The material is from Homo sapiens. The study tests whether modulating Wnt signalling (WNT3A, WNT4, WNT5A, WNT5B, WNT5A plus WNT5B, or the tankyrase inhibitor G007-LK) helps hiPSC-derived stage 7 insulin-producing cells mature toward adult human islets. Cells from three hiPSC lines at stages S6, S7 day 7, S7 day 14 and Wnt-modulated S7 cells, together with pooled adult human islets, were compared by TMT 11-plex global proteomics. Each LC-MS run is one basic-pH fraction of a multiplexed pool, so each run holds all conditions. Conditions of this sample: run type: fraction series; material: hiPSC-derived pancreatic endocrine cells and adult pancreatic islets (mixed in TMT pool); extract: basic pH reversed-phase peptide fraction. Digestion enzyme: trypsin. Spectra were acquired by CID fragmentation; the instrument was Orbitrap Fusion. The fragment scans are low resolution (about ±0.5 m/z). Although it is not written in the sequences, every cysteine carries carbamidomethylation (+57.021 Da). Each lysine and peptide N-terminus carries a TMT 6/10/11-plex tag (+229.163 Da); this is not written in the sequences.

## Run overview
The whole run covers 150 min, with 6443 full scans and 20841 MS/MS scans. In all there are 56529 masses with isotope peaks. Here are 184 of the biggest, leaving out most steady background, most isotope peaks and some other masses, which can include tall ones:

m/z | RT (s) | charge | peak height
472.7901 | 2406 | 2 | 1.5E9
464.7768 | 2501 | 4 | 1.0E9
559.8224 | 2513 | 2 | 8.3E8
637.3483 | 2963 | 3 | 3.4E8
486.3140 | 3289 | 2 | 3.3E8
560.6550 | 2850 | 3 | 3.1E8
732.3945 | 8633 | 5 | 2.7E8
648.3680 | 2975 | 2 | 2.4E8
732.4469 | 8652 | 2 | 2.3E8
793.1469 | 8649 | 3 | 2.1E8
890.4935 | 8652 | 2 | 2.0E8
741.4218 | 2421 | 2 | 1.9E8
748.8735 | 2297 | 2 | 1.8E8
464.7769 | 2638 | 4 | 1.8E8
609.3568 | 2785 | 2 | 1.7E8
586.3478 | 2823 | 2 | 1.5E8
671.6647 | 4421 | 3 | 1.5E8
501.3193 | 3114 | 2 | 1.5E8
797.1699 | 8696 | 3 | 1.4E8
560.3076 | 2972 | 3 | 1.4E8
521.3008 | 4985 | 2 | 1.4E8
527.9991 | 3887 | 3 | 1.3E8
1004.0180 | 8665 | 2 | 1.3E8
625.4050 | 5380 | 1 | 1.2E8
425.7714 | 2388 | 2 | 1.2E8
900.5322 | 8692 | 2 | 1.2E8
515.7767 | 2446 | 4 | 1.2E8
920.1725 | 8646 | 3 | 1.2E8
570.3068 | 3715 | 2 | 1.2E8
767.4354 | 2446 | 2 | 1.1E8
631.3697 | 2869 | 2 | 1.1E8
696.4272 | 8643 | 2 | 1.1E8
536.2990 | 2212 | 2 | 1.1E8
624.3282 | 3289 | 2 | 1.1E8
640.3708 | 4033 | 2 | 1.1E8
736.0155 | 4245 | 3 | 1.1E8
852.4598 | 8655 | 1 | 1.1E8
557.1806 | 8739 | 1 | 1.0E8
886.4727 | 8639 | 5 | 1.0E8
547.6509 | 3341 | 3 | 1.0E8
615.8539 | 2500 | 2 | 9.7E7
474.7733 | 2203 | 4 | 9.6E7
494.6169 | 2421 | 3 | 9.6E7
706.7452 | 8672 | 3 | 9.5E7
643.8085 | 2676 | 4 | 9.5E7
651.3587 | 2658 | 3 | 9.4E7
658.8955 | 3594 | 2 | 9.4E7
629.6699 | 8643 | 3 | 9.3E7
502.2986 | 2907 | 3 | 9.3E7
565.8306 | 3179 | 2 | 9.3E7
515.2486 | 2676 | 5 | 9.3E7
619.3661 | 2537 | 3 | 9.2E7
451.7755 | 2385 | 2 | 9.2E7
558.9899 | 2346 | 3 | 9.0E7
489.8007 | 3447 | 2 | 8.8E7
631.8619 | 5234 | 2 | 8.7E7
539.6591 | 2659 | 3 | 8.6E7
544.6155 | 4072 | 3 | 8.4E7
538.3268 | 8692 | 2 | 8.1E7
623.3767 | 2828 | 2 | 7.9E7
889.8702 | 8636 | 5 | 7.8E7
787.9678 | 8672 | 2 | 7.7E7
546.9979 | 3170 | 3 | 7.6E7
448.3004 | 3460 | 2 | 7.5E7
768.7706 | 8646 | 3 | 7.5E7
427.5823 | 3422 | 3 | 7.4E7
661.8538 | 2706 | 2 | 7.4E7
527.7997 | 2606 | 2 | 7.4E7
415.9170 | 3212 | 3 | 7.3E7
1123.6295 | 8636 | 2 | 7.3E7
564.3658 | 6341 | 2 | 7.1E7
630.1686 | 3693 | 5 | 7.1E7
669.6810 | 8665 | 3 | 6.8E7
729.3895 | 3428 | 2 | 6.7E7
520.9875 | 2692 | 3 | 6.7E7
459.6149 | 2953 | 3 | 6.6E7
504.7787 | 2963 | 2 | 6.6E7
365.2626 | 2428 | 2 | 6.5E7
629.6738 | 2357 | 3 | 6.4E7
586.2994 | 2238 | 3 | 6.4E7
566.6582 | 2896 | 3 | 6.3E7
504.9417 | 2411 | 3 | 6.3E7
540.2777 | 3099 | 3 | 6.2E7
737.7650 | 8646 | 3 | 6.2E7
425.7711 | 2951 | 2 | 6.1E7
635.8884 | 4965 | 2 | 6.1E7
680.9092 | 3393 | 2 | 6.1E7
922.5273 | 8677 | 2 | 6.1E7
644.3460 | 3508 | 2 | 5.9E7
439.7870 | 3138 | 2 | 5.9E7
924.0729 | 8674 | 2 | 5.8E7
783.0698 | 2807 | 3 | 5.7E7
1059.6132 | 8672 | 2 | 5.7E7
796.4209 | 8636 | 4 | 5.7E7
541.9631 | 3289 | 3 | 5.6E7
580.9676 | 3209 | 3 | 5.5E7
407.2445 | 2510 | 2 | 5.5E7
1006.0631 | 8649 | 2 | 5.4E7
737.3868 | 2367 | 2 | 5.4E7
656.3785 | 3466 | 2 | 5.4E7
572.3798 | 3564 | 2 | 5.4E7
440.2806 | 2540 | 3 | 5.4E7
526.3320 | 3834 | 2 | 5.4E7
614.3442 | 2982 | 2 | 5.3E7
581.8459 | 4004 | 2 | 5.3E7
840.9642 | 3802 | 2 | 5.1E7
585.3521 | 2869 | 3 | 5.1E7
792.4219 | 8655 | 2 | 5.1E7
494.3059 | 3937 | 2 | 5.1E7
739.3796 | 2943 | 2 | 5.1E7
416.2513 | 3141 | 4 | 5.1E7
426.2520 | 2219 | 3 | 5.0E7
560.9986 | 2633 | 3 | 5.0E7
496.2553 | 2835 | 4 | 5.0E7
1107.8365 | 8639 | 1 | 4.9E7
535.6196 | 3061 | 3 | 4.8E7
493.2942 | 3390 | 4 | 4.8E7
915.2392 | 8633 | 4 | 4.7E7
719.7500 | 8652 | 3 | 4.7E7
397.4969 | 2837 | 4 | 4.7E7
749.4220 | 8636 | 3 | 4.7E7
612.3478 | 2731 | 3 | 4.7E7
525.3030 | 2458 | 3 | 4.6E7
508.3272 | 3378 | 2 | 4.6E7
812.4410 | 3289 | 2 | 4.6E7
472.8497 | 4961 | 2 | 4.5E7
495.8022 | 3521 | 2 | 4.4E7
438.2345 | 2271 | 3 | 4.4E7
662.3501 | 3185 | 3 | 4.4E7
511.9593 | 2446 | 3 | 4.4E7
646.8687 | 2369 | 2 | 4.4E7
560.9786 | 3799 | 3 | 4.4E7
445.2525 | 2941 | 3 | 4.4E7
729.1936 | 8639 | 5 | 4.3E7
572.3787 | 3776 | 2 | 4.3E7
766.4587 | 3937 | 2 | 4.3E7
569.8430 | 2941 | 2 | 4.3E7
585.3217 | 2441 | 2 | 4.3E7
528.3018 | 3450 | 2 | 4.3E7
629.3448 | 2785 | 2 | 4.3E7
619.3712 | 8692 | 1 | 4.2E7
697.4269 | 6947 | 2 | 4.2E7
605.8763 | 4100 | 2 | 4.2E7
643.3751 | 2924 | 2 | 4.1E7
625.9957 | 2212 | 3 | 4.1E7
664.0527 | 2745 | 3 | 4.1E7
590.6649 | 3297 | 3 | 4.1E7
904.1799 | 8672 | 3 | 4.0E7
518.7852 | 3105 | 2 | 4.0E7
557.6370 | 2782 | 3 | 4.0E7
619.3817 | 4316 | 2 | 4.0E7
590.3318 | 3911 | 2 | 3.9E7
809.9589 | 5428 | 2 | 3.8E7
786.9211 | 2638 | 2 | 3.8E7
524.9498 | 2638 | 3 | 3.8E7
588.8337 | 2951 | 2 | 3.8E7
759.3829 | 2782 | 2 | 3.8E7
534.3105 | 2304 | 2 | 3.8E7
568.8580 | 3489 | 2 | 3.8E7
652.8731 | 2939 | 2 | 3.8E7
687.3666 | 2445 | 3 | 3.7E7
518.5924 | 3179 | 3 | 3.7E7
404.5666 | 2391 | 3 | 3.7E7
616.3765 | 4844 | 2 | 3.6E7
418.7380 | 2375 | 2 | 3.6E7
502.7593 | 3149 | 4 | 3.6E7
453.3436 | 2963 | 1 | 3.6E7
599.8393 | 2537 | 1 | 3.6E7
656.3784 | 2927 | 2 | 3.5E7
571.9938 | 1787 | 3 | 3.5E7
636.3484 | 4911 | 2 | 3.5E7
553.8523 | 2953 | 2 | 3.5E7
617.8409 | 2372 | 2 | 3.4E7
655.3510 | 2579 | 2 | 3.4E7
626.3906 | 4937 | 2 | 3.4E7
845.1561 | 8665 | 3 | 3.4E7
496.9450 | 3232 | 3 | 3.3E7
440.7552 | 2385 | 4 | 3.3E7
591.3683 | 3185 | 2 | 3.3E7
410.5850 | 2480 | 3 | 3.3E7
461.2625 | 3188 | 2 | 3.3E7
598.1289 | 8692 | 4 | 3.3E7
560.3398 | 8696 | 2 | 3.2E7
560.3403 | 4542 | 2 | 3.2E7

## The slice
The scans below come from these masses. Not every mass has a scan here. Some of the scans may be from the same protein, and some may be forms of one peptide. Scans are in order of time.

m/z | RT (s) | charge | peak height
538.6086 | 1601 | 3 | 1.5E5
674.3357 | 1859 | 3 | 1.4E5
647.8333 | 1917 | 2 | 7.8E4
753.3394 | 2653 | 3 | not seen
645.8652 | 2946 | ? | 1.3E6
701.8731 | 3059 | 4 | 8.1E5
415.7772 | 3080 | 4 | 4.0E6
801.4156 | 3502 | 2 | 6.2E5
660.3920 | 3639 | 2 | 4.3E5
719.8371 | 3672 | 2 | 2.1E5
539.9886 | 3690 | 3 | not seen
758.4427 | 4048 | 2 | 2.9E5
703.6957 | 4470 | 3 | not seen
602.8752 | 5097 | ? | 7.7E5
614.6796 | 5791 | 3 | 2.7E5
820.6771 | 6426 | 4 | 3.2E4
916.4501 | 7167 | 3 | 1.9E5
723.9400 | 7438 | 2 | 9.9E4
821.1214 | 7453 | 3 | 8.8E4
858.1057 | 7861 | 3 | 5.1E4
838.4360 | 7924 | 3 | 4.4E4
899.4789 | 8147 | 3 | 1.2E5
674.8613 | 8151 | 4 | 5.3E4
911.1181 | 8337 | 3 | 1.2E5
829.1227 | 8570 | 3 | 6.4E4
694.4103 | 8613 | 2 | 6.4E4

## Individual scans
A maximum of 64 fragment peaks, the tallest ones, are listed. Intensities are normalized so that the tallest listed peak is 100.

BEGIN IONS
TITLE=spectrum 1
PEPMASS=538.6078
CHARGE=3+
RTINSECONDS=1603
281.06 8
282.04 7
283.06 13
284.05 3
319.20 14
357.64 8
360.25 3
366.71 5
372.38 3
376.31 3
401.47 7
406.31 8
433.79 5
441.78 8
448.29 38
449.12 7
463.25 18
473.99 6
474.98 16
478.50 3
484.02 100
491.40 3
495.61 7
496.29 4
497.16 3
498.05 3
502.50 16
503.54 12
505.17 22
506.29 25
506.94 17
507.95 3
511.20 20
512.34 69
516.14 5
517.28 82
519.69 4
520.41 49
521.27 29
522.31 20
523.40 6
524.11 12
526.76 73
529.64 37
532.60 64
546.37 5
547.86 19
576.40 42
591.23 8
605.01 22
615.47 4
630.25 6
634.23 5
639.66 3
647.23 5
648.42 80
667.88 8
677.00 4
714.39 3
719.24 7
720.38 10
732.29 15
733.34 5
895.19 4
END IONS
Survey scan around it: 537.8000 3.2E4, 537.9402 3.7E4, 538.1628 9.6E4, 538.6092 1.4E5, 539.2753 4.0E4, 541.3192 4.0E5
Best match: SSAASVYAGAGGSGSR (very high)
Protein: Keratin, type I cytoskeletal 18 (KRT18, P05783) (or a close relative)
Fragment annotation: 319.20 is y3, 360.25 is y9++, 376.31 is a2, 406.31 is y4, 441.78 is y10++, 463.25 is y5, 484.02 is b8++, 491.40 is y11++, 512.34 is b9++, 520.41 is y6, 532.60 is precursor-H2O+++, 546.37 is b4, 547.86 is b10++, 576.40 is b11++, 591.23 is y7, 605.01 is b12++, 648.42 is y8 or b13++, 714.39 is b6-H2O, 719.24 is y9, 720.38 is b15++, 732.29 is b6, 733.34 is b6 isotope

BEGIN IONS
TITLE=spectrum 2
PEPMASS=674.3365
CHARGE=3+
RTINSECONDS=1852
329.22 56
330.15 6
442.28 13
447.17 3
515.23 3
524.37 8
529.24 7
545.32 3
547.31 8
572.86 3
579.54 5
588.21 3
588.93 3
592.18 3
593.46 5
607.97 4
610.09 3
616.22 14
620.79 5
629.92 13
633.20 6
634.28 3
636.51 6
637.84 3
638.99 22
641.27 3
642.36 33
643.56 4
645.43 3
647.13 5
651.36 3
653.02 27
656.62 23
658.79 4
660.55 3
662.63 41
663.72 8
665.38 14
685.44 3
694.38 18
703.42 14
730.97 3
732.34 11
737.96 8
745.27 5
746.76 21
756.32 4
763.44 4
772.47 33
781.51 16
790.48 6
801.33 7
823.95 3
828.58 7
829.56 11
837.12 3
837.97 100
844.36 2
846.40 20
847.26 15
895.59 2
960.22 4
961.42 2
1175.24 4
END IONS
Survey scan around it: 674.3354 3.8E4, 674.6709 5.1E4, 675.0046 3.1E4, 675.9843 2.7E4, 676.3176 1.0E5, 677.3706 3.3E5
Best match: M(+15.99)QQVGGNSQTESSLPGR (very high)
Protein: C-Jun-amino-terminal kinase-interacting protein 3 (MAPK8IP3, Q9UPT6)
Fragment annotation: 329.22 is y3, 442.28 is y4, 524.37 is b8++, 529.24 is y5, 616.22 is y6 or b3-NH3, 629.92 is b10-H2O++, 633.20 is b3, 634.28 is b3 isotope, 638.99 is b10++, 645.43 is y13++, 694.38 is b11-H2O++, 703.42 is b11++, 732.34 is b4, 745.27 is y7, 746.76 is b12++, 781.51 is b13-H2O++, 790.48 is b13++, 837.97 is b14-H2O++, 846.40 is y8 or b6, 895.59 is b15++

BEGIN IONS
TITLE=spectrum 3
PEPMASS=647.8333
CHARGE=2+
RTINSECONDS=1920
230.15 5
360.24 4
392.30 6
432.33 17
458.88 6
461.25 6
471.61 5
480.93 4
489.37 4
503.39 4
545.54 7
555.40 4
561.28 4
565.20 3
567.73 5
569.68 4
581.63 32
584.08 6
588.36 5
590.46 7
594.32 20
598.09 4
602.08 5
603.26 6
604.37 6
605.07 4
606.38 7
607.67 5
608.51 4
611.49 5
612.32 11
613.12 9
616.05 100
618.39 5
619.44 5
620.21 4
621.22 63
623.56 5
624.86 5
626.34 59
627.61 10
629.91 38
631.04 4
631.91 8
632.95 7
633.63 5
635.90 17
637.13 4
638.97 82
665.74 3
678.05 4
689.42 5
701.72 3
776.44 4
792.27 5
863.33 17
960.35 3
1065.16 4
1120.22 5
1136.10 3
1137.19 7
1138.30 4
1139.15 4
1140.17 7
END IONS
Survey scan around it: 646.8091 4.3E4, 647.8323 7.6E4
Best match: SDAWSTTAAR (very high)
Protein: Regulator of telomere elongation helicase 1 (RTEL1, Q9NZ71)
Fragment annotation: 432.33 is b2, 503.39 is b3, 588.36 is y6-H2O, 606.38 is y6, 638.97 is precursor-H2O++, 689.42 is b4, 776.44 is b5, 863.33 is y8

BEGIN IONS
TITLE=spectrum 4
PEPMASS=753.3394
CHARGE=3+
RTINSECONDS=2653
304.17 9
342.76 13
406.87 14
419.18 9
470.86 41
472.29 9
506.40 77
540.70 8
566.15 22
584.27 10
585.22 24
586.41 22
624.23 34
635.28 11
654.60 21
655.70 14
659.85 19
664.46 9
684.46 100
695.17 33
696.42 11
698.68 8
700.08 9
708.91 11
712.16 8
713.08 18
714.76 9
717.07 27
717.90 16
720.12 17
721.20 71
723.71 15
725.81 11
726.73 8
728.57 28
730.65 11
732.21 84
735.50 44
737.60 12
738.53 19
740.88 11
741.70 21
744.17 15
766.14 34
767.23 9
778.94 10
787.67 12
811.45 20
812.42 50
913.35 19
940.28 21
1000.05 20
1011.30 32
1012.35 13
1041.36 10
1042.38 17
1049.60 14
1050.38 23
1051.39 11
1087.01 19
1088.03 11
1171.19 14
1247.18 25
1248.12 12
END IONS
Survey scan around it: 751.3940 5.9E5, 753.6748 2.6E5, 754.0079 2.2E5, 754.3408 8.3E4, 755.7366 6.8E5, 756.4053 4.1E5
Best match: QNLVQQACSSM(+15.99)AEM(+15.99)DER (very high)
Protein: E3 ubiquitin-protein ligase LRSAM1 (LRSAM1, Q6UWE0)
Fragment annotation: 304.17 is y2, 419.18 is y3, 470.86 is b6++, 472.29 is b2, 506.40 is b7++, 566.15 is y4, 585.22 is b3, 624.23 is y10++, 659.85 is y11++, 684.46 is b4, 695.17 is y5, 723.71 is y12++, 766.14 is y6, 767.23 is y6 isotope, 787.67 is y13++, 812.42 is b5, 913.35 is y7, 940.28 is b6, 1000.05 is y8, 1011.30 is b7, 1012.35 is b7 isotope, 1042.38 is b16++, 1247.18 is y10, 1248.12 is y10 isotope

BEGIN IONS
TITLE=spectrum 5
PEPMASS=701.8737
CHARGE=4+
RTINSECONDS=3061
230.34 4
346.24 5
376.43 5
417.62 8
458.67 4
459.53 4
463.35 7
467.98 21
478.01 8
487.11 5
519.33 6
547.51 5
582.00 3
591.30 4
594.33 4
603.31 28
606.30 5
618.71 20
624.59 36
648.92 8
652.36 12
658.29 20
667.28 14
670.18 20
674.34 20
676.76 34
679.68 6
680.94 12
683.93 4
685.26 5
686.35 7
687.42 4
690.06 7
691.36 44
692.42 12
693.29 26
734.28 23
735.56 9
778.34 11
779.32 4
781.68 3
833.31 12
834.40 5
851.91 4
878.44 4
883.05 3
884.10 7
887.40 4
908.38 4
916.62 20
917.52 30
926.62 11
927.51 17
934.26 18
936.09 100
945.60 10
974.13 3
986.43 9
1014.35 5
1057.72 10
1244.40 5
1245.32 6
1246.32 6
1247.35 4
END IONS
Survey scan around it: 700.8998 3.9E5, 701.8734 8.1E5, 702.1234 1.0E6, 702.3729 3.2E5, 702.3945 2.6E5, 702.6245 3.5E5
Best match: STTSQVTPAEEKDGHSPMSK (very high)
Protein: Microtubule-associated protein 1A (MAP1A, P78559)
Fragment annotation: 346.24 is y4++, 463.35 is y2, 594.33 is y3, 606.30 is b4, 624.59 is y13+++, 658.29 is y14+++, 674.34 is y4-NH3, 676.76 is b15+++, 680.94 is b11++, 691.36 is y4, 692.42 is y4 isotope, 734.28 is b5, 778.34 is y5, 779.32 is y5 isotope, 833.31 is b6, 834.40 is b6 isotope, 851.91 is y11++, 878.44 is y12-H2O++, 887.40 is y12++, 936.09 is y13++, 945.60 is b14++, 986.43 is y14++, 1057.72 is b16++

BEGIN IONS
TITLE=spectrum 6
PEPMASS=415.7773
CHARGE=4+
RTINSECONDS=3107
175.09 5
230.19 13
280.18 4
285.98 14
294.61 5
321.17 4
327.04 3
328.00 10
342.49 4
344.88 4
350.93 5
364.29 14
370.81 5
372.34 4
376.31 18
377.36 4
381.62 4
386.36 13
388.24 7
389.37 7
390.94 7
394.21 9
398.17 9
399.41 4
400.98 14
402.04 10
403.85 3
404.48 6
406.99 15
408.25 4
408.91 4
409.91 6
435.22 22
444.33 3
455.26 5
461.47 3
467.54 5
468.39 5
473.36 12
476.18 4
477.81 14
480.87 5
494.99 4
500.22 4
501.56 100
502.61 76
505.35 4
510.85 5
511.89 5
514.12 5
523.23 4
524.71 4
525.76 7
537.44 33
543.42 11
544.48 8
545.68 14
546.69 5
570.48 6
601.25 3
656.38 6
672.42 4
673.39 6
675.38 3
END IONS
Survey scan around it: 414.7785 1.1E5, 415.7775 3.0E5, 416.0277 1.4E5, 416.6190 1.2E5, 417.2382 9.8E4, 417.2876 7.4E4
Best match: KLAYRPPK (very high)
Protein: Cytochrome c1, heme protein, mitochondrial (CYC1, P08574)
Fragment annotation: 285.98 is y3++, 376.31 is y1, 377.36 is y1 isotope, 386.36 is b3++, 473.36 is y2, 537.44 is y7++, 545.68 is b5++, 570.48 is y3

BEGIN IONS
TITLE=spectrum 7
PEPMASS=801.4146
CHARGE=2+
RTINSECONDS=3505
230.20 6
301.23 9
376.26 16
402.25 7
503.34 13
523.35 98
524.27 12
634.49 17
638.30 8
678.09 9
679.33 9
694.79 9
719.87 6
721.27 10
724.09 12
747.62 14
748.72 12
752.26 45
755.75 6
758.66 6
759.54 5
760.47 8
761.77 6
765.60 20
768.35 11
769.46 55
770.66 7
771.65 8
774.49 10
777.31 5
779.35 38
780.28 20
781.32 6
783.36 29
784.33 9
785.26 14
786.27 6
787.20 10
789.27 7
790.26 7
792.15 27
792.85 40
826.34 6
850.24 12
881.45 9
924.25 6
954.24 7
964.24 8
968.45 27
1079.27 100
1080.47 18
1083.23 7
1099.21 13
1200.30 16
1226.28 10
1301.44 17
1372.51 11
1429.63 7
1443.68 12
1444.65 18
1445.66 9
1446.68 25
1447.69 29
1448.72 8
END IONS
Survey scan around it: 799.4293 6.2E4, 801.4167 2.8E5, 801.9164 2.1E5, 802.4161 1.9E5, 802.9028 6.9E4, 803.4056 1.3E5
Best match: ATTMSENDFK (very high)
Protein: Junctional adhesion molecule B (JAM2, P57087)
Fragment annotation: 301.23 is b1, 376.26 is y1, 402.25 is b2, 503.34 is b3, 523.35 is y2, 524.27 is y2 isotope, 638.30 is y3, 721.27 is b5, 752.26 is y4, 792.15 is precursor-H2O++, 850.24 is b6, 881.45 is y5, 964.24 is b7, 968.45 is y6, 1079.27 is b8, 1099.21 is y7, 1200.30 is y8, 1226.28 is b9, 1301.44 is y9

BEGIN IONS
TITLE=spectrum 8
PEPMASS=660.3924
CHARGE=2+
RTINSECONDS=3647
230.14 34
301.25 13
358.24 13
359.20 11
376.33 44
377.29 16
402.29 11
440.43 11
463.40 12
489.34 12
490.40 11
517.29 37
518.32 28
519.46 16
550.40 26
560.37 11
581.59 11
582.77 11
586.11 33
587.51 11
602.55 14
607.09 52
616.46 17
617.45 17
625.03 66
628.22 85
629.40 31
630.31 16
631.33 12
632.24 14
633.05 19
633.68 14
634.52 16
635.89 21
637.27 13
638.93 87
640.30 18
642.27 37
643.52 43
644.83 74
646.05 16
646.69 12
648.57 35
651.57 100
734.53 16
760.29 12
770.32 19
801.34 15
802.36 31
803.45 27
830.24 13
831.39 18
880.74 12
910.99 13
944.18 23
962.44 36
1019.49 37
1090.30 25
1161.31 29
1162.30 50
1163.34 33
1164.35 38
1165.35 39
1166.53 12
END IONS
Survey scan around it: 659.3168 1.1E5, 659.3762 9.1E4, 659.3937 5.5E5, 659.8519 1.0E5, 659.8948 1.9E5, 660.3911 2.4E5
Best match: AGPMALSSK (very high)
Protein: Microtubule-associated protein 1A (MAP1A, P78559)
Fragment annotation: 301.25 is b1, 358.24 is b2 or y1-H2O, 376.33 is y1, 377.29 is y1 isotope, 463.40 is y2, 550.40 is y3, 586.11 is b4, 651.57 is precursor-H2O++, 734.53 is y5, 770.32 is b6, 962.44 is y7, 1019.49 is y8

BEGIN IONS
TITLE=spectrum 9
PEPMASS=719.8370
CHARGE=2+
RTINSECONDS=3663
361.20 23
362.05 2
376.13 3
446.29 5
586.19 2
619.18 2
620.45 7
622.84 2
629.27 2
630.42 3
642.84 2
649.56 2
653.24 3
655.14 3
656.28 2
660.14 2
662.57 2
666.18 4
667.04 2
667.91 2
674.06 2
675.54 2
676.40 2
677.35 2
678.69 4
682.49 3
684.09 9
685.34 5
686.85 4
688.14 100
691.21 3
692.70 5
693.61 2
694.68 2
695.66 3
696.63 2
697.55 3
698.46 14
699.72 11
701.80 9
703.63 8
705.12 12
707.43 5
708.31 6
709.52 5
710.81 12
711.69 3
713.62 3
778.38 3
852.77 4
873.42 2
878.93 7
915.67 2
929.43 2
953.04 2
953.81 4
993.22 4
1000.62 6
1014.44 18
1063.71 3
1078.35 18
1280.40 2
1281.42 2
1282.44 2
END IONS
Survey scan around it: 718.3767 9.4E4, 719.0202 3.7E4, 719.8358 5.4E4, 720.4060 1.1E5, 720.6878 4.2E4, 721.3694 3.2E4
Best match: SEPCLM(+15.99)DWR (high)
Protein: Leukemia inhibitory factor receptor (LIFR, P42702)
Fragment annotation: 361.20 is y2, 362.05 is y2 isotope, 446.29 is b2, 703.63 is b4, 710.81 is precursor-H2O++, 1078.35 is b7

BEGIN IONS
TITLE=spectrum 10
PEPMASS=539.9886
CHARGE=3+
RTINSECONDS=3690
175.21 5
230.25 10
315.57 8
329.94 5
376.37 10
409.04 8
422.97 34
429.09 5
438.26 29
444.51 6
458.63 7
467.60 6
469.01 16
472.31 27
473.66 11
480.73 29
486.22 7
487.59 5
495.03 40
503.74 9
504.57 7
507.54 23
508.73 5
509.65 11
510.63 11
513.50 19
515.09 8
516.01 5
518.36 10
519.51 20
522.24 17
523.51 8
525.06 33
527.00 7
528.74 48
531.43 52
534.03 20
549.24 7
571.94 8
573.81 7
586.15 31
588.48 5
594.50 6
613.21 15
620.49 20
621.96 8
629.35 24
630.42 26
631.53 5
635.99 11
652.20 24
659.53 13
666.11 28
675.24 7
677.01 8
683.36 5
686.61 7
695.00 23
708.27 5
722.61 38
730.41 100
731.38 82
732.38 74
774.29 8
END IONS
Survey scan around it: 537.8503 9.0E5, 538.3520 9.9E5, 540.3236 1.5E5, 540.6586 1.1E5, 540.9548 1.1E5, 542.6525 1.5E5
Best match: AKGEVLNCLR (moderate)
Protein: Little elongation complex subunit 1 (ICE1, Q9Y2F5), if the peptide is right
Fragment annotation: 175.21 is y1, 422.97 is b4++, 480.73 is y8++, 528.74 is b6++, 534.03 is precursor-H2O+++, 586.15 is b7++, 630.42 is a2, 659.53 is y9++, 666.11 is b8++, 675.24 is y5, 722.61 is b9++, 774.29 is y6

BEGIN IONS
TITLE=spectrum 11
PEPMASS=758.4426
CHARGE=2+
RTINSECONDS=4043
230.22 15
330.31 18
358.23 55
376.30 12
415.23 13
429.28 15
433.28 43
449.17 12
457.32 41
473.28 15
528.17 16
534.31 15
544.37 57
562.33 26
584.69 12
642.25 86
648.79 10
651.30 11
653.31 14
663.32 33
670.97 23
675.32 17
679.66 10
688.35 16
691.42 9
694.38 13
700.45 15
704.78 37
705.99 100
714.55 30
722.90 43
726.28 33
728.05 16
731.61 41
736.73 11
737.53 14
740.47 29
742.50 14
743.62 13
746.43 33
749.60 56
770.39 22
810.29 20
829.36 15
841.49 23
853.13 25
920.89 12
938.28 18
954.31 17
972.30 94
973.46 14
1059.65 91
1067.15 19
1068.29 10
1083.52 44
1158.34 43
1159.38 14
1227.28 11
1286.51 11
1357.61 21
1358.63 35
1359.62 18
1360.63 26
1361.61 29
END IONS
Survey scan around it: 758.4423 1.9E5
Best match: QVSPEALEGK (very high)
Protein: DNA excision repair protein ERCC-5 (ERCC5, P28715)
Fragment annotation: 330.31 is a1, 358.23 is b1, 376.30 is y1, 415.23 is y2-H2O, 429.28 is a2, 433.28 is y2, 457.32 is b2, 544.37 is b3, 562.33 is y3, 675.32 is y4, 746.43 is y5, 749.60 is precursor-H2O++, 770.39 is b5, 841.49 is b6, 1059.65 is y8, 1083.52 is b8

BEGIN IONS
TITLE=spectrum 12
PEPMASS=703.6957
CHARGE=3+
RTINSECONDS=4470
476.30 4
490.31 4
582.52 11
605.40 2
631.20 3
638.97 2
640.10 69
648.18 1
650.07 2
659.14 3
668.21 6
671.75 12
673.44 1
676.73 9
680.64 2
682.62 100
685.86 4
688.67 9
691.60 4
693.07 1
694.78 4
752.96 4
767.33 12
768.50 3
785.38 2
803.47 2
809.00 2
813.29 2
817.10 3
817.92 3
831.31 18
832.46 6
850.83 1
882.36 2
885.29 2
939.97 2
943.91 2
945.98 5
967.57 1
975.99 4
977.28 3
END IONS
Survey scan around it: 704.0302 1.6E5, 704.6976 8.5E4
Best match: MDTNKDDPELM(+15.99)LGR (very high)
Protein: Serine/threonine-protein kinase mTOR (MTOR, P42345)
Fragment annotation: 476.30 is b2, 582.52 is b6++, 640.10 is b7++, 688.67 is b8++, 752.96 is b9++, 767.33 is y11++, 831.31 is y7, 832.46 is y7 isotope

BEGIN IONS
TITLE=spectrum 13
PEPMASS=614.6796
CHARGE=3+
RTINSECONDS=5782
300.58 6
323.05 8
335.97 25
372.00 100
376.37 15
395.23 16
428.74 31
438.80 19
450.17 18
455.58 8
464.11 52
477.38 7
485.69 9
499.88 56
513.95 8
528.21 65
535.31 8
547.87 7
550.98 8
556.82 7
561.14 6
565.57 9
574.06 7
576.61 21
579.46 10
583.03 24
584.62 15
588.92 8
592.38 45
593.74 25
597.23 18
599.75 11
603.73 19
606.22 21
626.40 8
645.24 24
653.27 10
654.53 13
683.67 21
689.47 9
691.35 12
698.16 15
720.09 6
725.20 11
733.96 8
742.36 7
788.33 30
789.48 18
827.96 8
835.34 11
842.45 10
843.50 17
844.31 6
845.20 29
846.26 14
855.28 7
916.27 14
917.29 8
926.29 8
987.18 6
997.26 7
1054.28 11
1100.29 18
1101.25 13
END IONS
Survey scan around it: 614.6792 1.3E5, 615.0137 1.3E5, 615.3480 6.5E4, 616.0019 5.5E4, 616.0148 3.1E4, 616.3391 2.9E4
Best match: RLQDLAAGPVGSLCR (very high)
Protein: Protein NCBP2AS2 (NCBP2AS2, Q69YL0)
Fragment annotation: 372.00 is b4++, 428.74 is b5++, 464.11 is b6++, 528.21 is b8++, 535.31 is y4, 550.98 is y11++, 574.06 is y5-H2O, 576.61 is b9++, 592.38 is y5, 654.53 is b11++, 691.35 is y6, 698.16 is b12++, 725.20 is b4-NH3, 742.36 is b4, 788.33 is y7, 789.48 is y7 isotope, 845.20 is y8, 846.26 is y8 isotope, 855.28 is b5, 916.27 is y9, 917.29 is y9 isotope, 926.29 is b6, 987.18 is y10, 1100.29 is y11, 1101.25 is y11 isotope

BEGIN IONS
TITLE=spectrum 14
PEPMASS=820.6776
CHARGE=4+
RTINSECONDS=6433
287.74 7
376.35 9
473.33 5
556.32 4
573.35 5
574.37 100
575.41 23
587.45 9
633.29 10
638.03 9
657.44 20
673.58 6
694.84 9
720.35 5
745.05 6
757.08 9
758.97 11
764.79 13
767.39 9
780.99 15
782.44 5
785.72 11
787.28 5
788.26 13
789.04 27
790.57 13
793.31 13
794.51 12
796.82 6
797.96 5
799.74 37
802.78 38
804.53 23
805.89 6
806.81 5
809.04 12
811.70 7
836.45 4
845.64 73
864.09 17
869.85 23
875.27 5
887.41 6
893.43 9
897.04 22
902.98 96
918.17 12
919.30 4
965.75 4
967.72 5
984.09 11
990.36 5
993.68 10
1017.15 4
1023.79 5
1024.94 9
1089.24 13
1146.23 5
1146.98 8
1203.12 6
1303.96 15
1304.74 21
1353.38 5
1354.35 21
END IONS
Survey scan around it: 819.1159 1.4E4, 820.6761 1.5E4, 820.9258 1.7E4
Best match: SKLESGLTNGDEPM(+15.99)DQDLSDVPTK (very high)
Protein: Cleavage and polyadenylation specificity factor subunit 2 (CPSF2, Q9P2I0)
Fragment annotation: 287.74 is y3++, 376.35 is y1, 556.32 is y3-H2O, 574.37 is y3, 575.41 is y3 isotope, 587.45 is b7++, 638.03 is b8++, 657.44 is b2-NH3, 673.58 is y4, 694.84 is b9++, 780.99 is b11++, 788.26 is y5, 836.45 is b12-H2O++, 845.64 is b12++, 918.17 is y14++, 967.72 is b14++, 1024.94 is b15++, 1089.24 is b16++, 1146.98 is b17++, 1203.12 is b18++, 1303.96 is y22++ or b20++

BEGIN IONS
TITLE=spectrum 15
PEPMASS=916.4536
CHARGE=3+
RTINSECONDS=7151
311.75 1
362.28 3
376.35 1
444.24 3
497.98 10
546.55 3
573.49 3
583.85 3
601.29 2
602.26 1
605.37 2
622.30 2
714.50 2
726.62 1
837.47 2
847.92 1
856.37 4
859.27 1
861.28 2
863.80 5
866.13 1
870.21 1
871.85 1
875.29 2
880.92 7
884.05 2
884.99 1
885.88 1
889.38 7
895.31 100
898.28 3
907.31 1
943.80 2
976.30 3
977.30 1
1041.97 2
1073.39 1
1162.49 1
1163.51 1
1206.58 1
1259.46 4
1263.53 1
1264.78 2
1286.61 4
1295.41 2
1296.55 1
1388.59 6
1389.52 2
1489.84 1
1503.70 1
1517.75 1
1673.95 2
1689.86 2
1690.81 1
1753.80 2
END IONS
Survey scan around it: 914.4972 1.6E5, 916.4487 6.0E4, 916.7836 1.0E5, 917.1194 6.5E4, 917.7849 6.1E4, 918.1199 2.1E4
Best match: ELELM(+15.99)FGCQVEGDAAETPPRPR (high)
Protein: Dual specificity mitogen-activated protein kinase kinase 1 (MAP2K1, Q02750)
Fragment annotation: 362.28 is y6++, 444.24 is a2, 497.98 is y9++, 573.49 is a3, 583.85 is y11++, 605.37 is y5-NH3, 1753.80 is b13

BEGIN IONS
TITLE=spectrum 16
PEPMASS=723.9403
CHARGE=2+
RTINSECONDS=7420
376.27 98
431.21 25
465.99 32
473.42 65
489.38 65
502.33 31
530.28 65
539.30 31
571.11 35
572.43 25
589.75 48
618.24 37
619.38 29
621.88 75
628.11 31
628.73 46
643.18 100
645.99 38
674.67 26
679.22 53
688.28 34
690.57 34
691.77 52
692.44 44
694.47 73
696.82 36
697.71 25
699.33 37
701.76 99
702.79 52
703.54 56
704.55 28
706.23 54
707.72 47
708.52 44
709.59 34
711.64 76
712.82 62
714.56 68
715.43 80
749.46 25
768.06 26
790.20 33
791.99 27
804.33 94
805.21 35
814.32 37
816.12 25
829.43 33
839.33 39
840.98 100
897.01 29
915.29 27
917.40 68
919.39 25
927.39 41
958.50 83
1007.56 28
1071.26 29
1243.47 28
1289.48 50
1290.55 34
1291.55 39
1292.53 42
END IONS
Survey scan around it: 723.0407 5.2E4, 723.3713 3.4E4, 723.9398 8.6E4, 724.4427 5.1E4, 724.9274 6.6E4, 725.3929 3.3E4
Best match: SNVIWEIK (very high)
Protein: Leukemia inhibitory factor receptor (LIFR, P42702)
Fragment annotation: 376.27 is y1, 431.21 is b2, 489.38 is y2, 502.33 is a3, 530.28 is b3, 618.24 is y3, 804.33 is y4, 805.21 is y4 isotope, 829.43 is b5, 917.40 is y5, 958.50 is b6

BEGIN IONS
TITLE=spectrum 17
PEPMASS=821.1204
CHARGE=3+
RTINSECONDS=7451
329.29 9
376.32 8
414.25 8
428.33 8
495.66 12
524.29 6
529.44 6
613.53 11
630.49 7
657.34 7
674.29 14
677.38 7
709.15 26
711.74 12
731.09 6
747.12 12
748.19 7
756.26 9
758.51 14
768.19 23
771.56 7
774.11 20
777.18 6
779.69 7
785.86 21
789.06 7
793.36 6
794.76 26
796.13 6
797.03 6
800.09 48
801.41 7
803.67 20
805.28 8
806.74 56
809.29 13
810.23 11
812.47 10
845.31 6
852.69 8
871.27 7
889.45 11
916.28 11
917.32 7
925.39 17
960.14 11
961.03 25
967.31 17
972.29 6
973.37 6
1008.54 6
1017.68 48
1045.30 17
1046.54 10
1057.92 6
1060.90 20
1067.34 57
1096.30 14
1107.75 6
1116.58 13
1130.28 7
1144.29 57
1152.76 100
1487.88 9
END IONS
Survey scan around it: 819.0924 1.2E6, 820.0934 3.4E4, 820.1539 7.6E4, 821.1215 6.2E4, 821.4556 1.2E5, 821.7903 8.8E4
Best match: VVTTQSAEVGAAETTLTELRR (very high)
Protein: Keratin, type I cytoskeletal 18 (KRT18, P05783) (or a close relative)
Fragment annotation: 428.33 is b2, 529.44 is b3, 657.34 is y5-NH3, 674.29 is y5, 709.15 is y13++, 711.74 is y20+++, 758.51 is b5, 809.29 is y15++, 845.31 is b6, 852.69 is y16++, 871.27 is y7-NH3, 916.28 is y17++ or b7, 967.31 is y18++, 1008.54 is y19-H2O++, 1017.68 is y19++, 1045.30 is b8, 1067.34 is y20++, 1116.58 is a9, 1144.29 is b20++ or b9

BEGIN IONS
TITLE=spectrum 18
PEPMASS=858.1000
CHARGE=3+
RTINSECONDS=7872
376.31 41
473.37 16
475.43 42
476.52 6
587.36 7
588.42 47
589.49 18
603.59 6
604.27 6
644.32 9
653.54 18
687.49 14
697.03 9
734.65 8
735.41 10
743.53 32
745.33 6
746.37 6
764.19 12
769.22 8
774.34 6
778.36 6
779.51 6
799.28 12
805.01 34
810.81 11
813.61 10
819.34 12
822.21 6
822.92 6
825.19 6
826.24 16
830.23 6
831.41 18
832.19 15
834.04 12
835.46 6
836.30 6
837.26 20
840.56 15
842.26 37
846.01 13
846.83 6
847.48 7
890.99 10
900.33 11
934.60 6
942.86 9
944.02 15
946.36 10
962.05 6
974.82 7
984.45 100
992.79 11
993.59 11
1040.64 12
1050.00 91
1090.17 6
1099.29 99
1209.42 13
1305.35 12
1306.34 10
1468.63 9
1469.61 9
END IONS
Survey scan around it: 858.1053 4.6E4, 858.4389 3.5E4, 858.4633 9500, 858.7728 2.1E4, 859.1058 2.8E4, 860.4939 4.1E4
Best match: YCGSGPPEEVYSAGDSVLVK (high)
Protein: Bone morphogenetic protein 1 (BMP1, P13497)
Fragment annotation: 376.31 is y1, 475.43 is y2, 476.52 is y2 isotope, 588.42 is y3, 589.49 is y3 isotope, 644.32 is b10-H2O++, 653.54 is b10++, 687.49 is y4, 774.34 is y5, 778.36 is b12++, 805.01 is b13-H2O++, 842.26 is b14++, 890.99 is b15-H2O++, 900.33 is b15++, 934.60 is b16-H2O++, 946.36 is y7, 992.79 is b17++, 1040.64 is b18-H2O++, 1090.17 is b19-H2O++, 1099.29 is b19++, 1468.63 is b11, 1469.61 is b11 isotope

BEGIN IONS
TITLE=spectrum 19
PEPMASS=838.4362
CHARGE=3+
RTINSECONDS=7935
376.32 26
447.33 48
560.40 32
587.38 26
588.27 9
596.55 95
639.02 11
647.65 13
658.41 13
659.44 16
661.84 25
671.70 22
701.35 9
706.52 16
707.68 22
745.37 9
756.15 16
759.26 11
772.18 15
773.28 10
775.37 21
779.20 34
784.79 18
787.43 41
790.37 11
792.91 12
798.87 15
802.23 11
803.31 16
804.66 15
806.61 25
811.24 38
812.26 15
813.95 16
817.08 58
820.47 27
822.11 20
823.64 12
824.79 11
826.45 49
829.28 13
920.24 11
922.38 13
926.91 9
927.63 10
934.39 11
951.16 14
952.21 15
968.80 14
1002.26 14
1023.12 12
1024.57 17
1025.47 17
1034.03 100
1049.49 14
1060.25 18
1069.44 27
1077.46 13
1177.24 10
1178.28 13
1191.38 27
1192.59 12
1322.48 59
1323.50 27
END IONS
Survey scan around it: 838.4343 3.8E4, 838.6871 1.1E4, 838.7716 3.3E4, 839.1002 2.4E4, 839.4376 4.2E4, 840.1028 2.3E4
Best match: TDVLEFDDGTPATM(+15.99)SQIAK (very high)
Protein: Cytochrome c1, heme protein, mitochondrial (CYC1, P08574)
Fragment annotation: 376.32 is y1, 447.33 is y2, 560.40 is y3, 596.55 is y9++, 658.41 is b4, 661.84 is b10++, 701.35 is b11-H2O++, 775.37 is y5, 787.43 is b5, 790.37 is y13++, 922.38 is y6, 1034.03 is b17++, 1049.49 is b7, 1069.44 is b18++, 1322.48 is b10, 1323.50 is b10 isotope

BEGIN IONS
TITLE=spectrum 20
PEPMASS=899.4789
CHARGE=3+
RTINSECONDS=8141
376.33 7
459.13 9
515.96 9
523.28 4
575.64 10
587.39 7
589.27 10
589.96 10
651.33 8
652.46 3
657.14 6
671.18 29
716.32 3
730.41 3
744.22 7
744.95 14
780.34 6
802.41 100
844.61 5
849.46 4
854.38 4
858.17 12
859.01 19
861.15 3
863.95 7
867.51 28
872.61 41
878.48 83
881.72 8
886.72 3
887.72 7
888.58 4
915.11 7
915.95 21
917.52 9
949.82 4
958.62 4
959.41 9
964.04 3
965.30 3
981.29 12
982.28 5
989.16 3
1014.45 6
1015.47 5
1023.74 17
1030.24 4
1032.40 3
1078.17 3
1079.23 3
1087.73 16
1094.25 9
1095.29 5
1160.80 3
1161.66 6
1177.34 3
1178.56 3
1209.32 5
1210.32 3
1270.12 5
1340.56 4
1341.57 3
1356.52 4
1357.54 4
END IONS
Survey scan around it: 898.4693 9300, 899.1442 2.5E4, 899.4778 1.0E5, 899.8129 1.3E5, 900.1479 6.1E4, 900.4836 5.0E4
Best match: KISENFYFDLNSEQM(+15.99)K (very high)
Protein: Dedicator of cytokinesis protein 7 (DOCK7, Q96N67)
Fragment annotation: 376.33 is y1, 459.13 is b4++, 515.96 is b5++, 523.28 is y2, 587.39 is b1, 589.27 is b6++, 651.33 is y3, 652.46 is y3 isotope, 671.18 is b7++, 780.34 is y4, 802.41 is b9++, 867.51 is y5, 915.95 is b11++, 959.41 is b12++, 981.29 is y6, 982.28 is y6 isotope, 1023.74 is b13++, 1087.73 is b14++, 1094.25 is y7, 1095.29 is y7 isotope, 1356.52 is y9, 1357.54 is y9 isotope

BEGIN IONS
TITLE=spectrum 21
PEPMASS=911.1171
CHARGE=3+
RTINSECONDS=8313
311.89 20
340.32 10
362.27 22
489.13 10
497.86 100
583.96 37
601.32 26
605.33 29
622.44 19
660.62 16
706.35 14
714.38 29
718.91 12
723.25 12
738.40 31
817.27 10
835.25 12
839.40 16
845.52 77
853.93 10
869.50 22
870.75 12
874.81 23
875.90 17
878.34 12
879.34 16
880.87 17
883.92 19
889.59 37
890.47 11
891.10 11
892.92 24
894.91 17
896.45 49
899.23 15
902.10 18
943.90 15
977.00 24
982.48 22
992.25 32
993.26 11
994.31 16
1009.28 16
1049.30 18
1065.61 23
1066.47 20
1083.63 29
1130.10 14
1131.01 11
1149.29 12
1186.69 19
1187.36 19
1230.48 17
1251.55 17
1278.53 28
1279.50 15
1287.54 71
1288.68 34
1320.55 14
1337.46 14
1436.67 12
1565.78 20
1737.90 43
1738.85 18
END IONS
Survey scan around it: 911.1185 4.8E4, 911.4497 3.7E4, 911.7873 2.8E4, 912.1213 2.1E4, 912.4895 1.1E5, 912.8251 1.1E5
Compared with scan 15, the neutral mass is about 16.01 Da lighter. The peaks in common include scan 15's y6++, y9++ and y11++. Shifted by that mass: scan 15's b13 to 1737.90.
Best match: ELELMFGCQVEGDAAETPPRPR (very high)
Protein: Dual specificity mitogen-activated protein kinase kinase 1 (MAP2K1, Q02750)
Fragment annotation: 311.89 is y5++, 362.27 is y6++, 497.86 is y9++, 583.96 is y11++, 601.32 is b3, 605.33 is y5-NH3 or b8++, 622.44 is y5, 706.35 is y6-NH3, 714.38 is b4, 723.25 is y6, 845.52 is b5, 869.50 is b13++, 870.75 is y16++, 943.90 is y17++, 992.25 is b6, 993.26 is b6 isotope, 994.31 is y9, 1009.28 is y18++, 1187.36 is y21++, 1230.48 is b20++, 1320.55 is b9-NH3, 1337.46 is b9, 1436.67 is b10, 1565.78 is b11, 1737.90 is b13, 1738.85 is b13 isotope

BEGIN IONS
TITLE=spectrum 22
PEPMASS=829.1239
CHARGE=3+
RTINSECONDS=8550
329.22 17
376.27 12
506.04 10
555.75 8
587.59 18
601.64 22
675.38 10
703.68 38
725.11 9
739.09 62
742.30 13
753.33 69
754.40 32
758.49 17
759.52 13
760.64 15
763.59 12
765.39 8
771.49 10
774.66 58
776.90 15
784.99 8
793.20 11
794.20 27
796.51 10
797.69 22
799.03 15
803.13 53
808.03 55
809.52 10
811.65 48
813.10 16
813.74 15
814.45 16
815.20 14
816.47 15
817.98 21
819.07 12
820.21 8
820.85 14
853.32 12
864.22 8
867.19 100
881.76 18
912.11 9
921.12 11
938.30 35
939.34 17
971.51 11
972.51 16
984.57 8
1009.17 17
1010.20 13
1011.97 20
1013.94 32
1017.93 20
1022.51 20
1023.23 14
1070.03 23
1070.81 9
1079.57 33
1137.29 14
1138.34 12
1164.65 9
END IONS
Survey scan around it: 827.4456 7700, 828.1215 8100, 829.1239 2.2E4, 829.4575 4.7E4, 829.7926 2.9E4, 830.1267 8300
Best match: RISIVENCFGAAGQPLTIPGR (very high)
Protein: Pleckstrin homology domain-containing family F member 2 (PLEKHF2, Q9H8W4)
Fragment annotation: 329.22 is y3, 703.68 is b10++, 739.09 is b11++, 753.33 is y7, 754.40 is y7 isotope, 774.66 is b12++, 803.13 is b13++, 867.19 is b14++, 938.30 is y9, 939.34 is y9 isotope, 1022.51 is b17++, 1079.57 is b18++

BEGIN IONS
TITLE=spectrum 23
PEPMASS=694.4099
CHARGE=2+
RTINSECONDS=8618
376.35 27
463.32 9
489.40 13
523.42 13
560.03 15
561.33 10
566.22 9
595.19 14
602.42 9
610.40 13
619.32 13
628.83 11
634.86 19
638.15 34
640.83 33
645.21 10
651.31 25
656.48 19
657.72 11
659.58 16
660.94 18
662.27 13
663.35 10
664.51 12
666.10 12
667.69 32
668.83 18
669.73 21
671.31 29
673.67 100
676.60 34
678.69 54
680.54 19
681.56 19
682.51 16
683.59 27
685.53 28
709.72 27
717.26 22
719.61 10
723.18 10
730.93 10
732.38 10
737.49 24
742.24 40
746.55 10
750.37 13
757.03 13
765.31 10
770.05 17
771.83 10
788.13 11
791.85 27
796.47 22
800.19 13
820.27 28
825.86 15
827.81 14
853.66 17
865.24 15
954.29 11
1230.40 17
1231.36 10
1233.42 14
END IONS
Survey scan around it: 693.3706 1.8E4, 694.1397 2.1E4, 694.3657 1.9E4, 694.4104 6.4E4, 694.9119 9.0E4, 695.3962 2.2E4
Best match: GFGFVQFK (high)
Protein: RNA-binding protein 28 (RBM28, Q9NW13)
Fragment annotation: 376.35 is y1, 463.32 is a3, 523.42 is y2, 638.15 is b4, 651.31 is y3, 685.53 is precursor-H2O++, 737.49 is b5, 750.37 is y4

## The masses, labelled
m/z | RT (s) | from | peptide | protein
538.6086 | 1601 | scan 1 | SSAASVYAGAGGSGSR | KRT18 (or a close relative)
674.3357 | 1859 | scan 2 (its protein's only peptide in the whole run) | M(+15.99)QQVGGNSQTESSLPGR | MAPK8IP3 (rests on one peptide)
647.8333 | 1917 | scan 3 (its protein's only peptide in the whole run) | SDAWSTTAAR | RTEL1 (rests on one peptide)
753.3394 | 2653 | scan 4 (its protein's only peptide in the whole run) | QNLVQQACSSM(+15.99)AEM(+15.99)DER | LRSAM1 (rests on one peptide)
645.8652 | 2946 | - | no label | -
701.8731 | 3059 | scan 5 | STTSQVTPAEEKDGHSPMSK | MAP1A
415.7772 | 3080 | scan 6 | KLAYRPPK | CYC1
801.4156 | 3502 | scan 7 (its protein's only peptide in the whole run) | ATTMSENDFK | JAM2 (rests on one peptide)
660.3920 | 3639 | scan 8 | AGPMALSSK | MAP1A
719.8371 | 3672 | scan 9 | SEPCLM(+15.99)DWR | LIFR
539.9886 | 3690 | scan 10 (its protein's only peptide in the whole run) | AKGEVLNCLR (uncertain) | ICE1, if the peptide is right (rests on one peptide)
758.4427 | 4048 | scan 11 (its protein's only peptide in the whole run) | QVSPEALEGK | ERCC5 (rests on one peptide)
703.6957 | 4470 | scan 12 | MDTNKDDPELM(+15.99)LGR | MTOR
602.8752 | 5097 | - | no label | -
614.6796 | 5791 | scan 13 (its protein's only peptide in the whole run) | RLQDLAAGPVGSLCR | NCBP2AS2 (rests on one peptide)
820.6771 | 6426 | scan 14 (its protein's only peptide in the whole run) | SKLESGLTNGDEPM(+15.99)DQDLSDVPTK | CPSF2 (rests on one peptide)
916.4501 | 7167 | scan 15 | ELELM(+15.99)FGCQVEGDAAETPPRPR | MAP2K1
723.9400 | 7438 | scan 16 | SNVIWEIK | LIFR
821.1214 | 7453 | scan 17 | VVTTQSAEVGAAETTLTELRR | KRT18 (or a close relative)
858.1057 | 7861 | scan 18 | YCGSGPPEEVYSAGDSVLVK | BMP1
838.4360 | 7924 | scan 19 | TDVLEFDDGTPATM(+15.99)SQIAK | CYC1
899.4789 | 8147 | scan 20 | KISENFYFDLNSEQM(+15.99)K | DOCK7
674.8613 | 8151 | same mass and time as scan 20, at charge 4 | KISENFYFDLNSEQM(+15.99)K | DOCK7
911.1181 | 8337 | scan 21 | ELELMFGCQVEGDAAETPPRPR | MAP2K1
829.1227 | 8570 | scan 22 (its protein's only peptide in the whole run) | RISIVENCFGAAGQPLTIPGR | PLEKHF2 (rests on one peptide)
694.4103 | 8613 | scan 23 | GFGFVQFK | RBM28

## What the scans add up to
- Scans 1 and 17: 2 peptides of Keratin, type I cytoskeletal 18 (KRT18, P05783). These scans cover residues 30-45 and 281-301 of its 430 residues.
- Scans 5 and 8: 2 peptides of Microtubule-associated protein 1A (MAP1A, P78559). These scans cover residues 2649-2668 and 2676-2684 of its 2803 residues.
- Scans 6 and 19: 2 peptides of Cytochrome c1, heme protein, mitochondrial (CYC1, P08574). These scans cover residues 250-268 and 318-325 of its 325 residues.
- Scans 9 and 16: 2 peptides of Leukemia inhibitory factor receptor (LIFR, P42702). These scans cover residues 168-175 and 667-675 of its 1097 residues.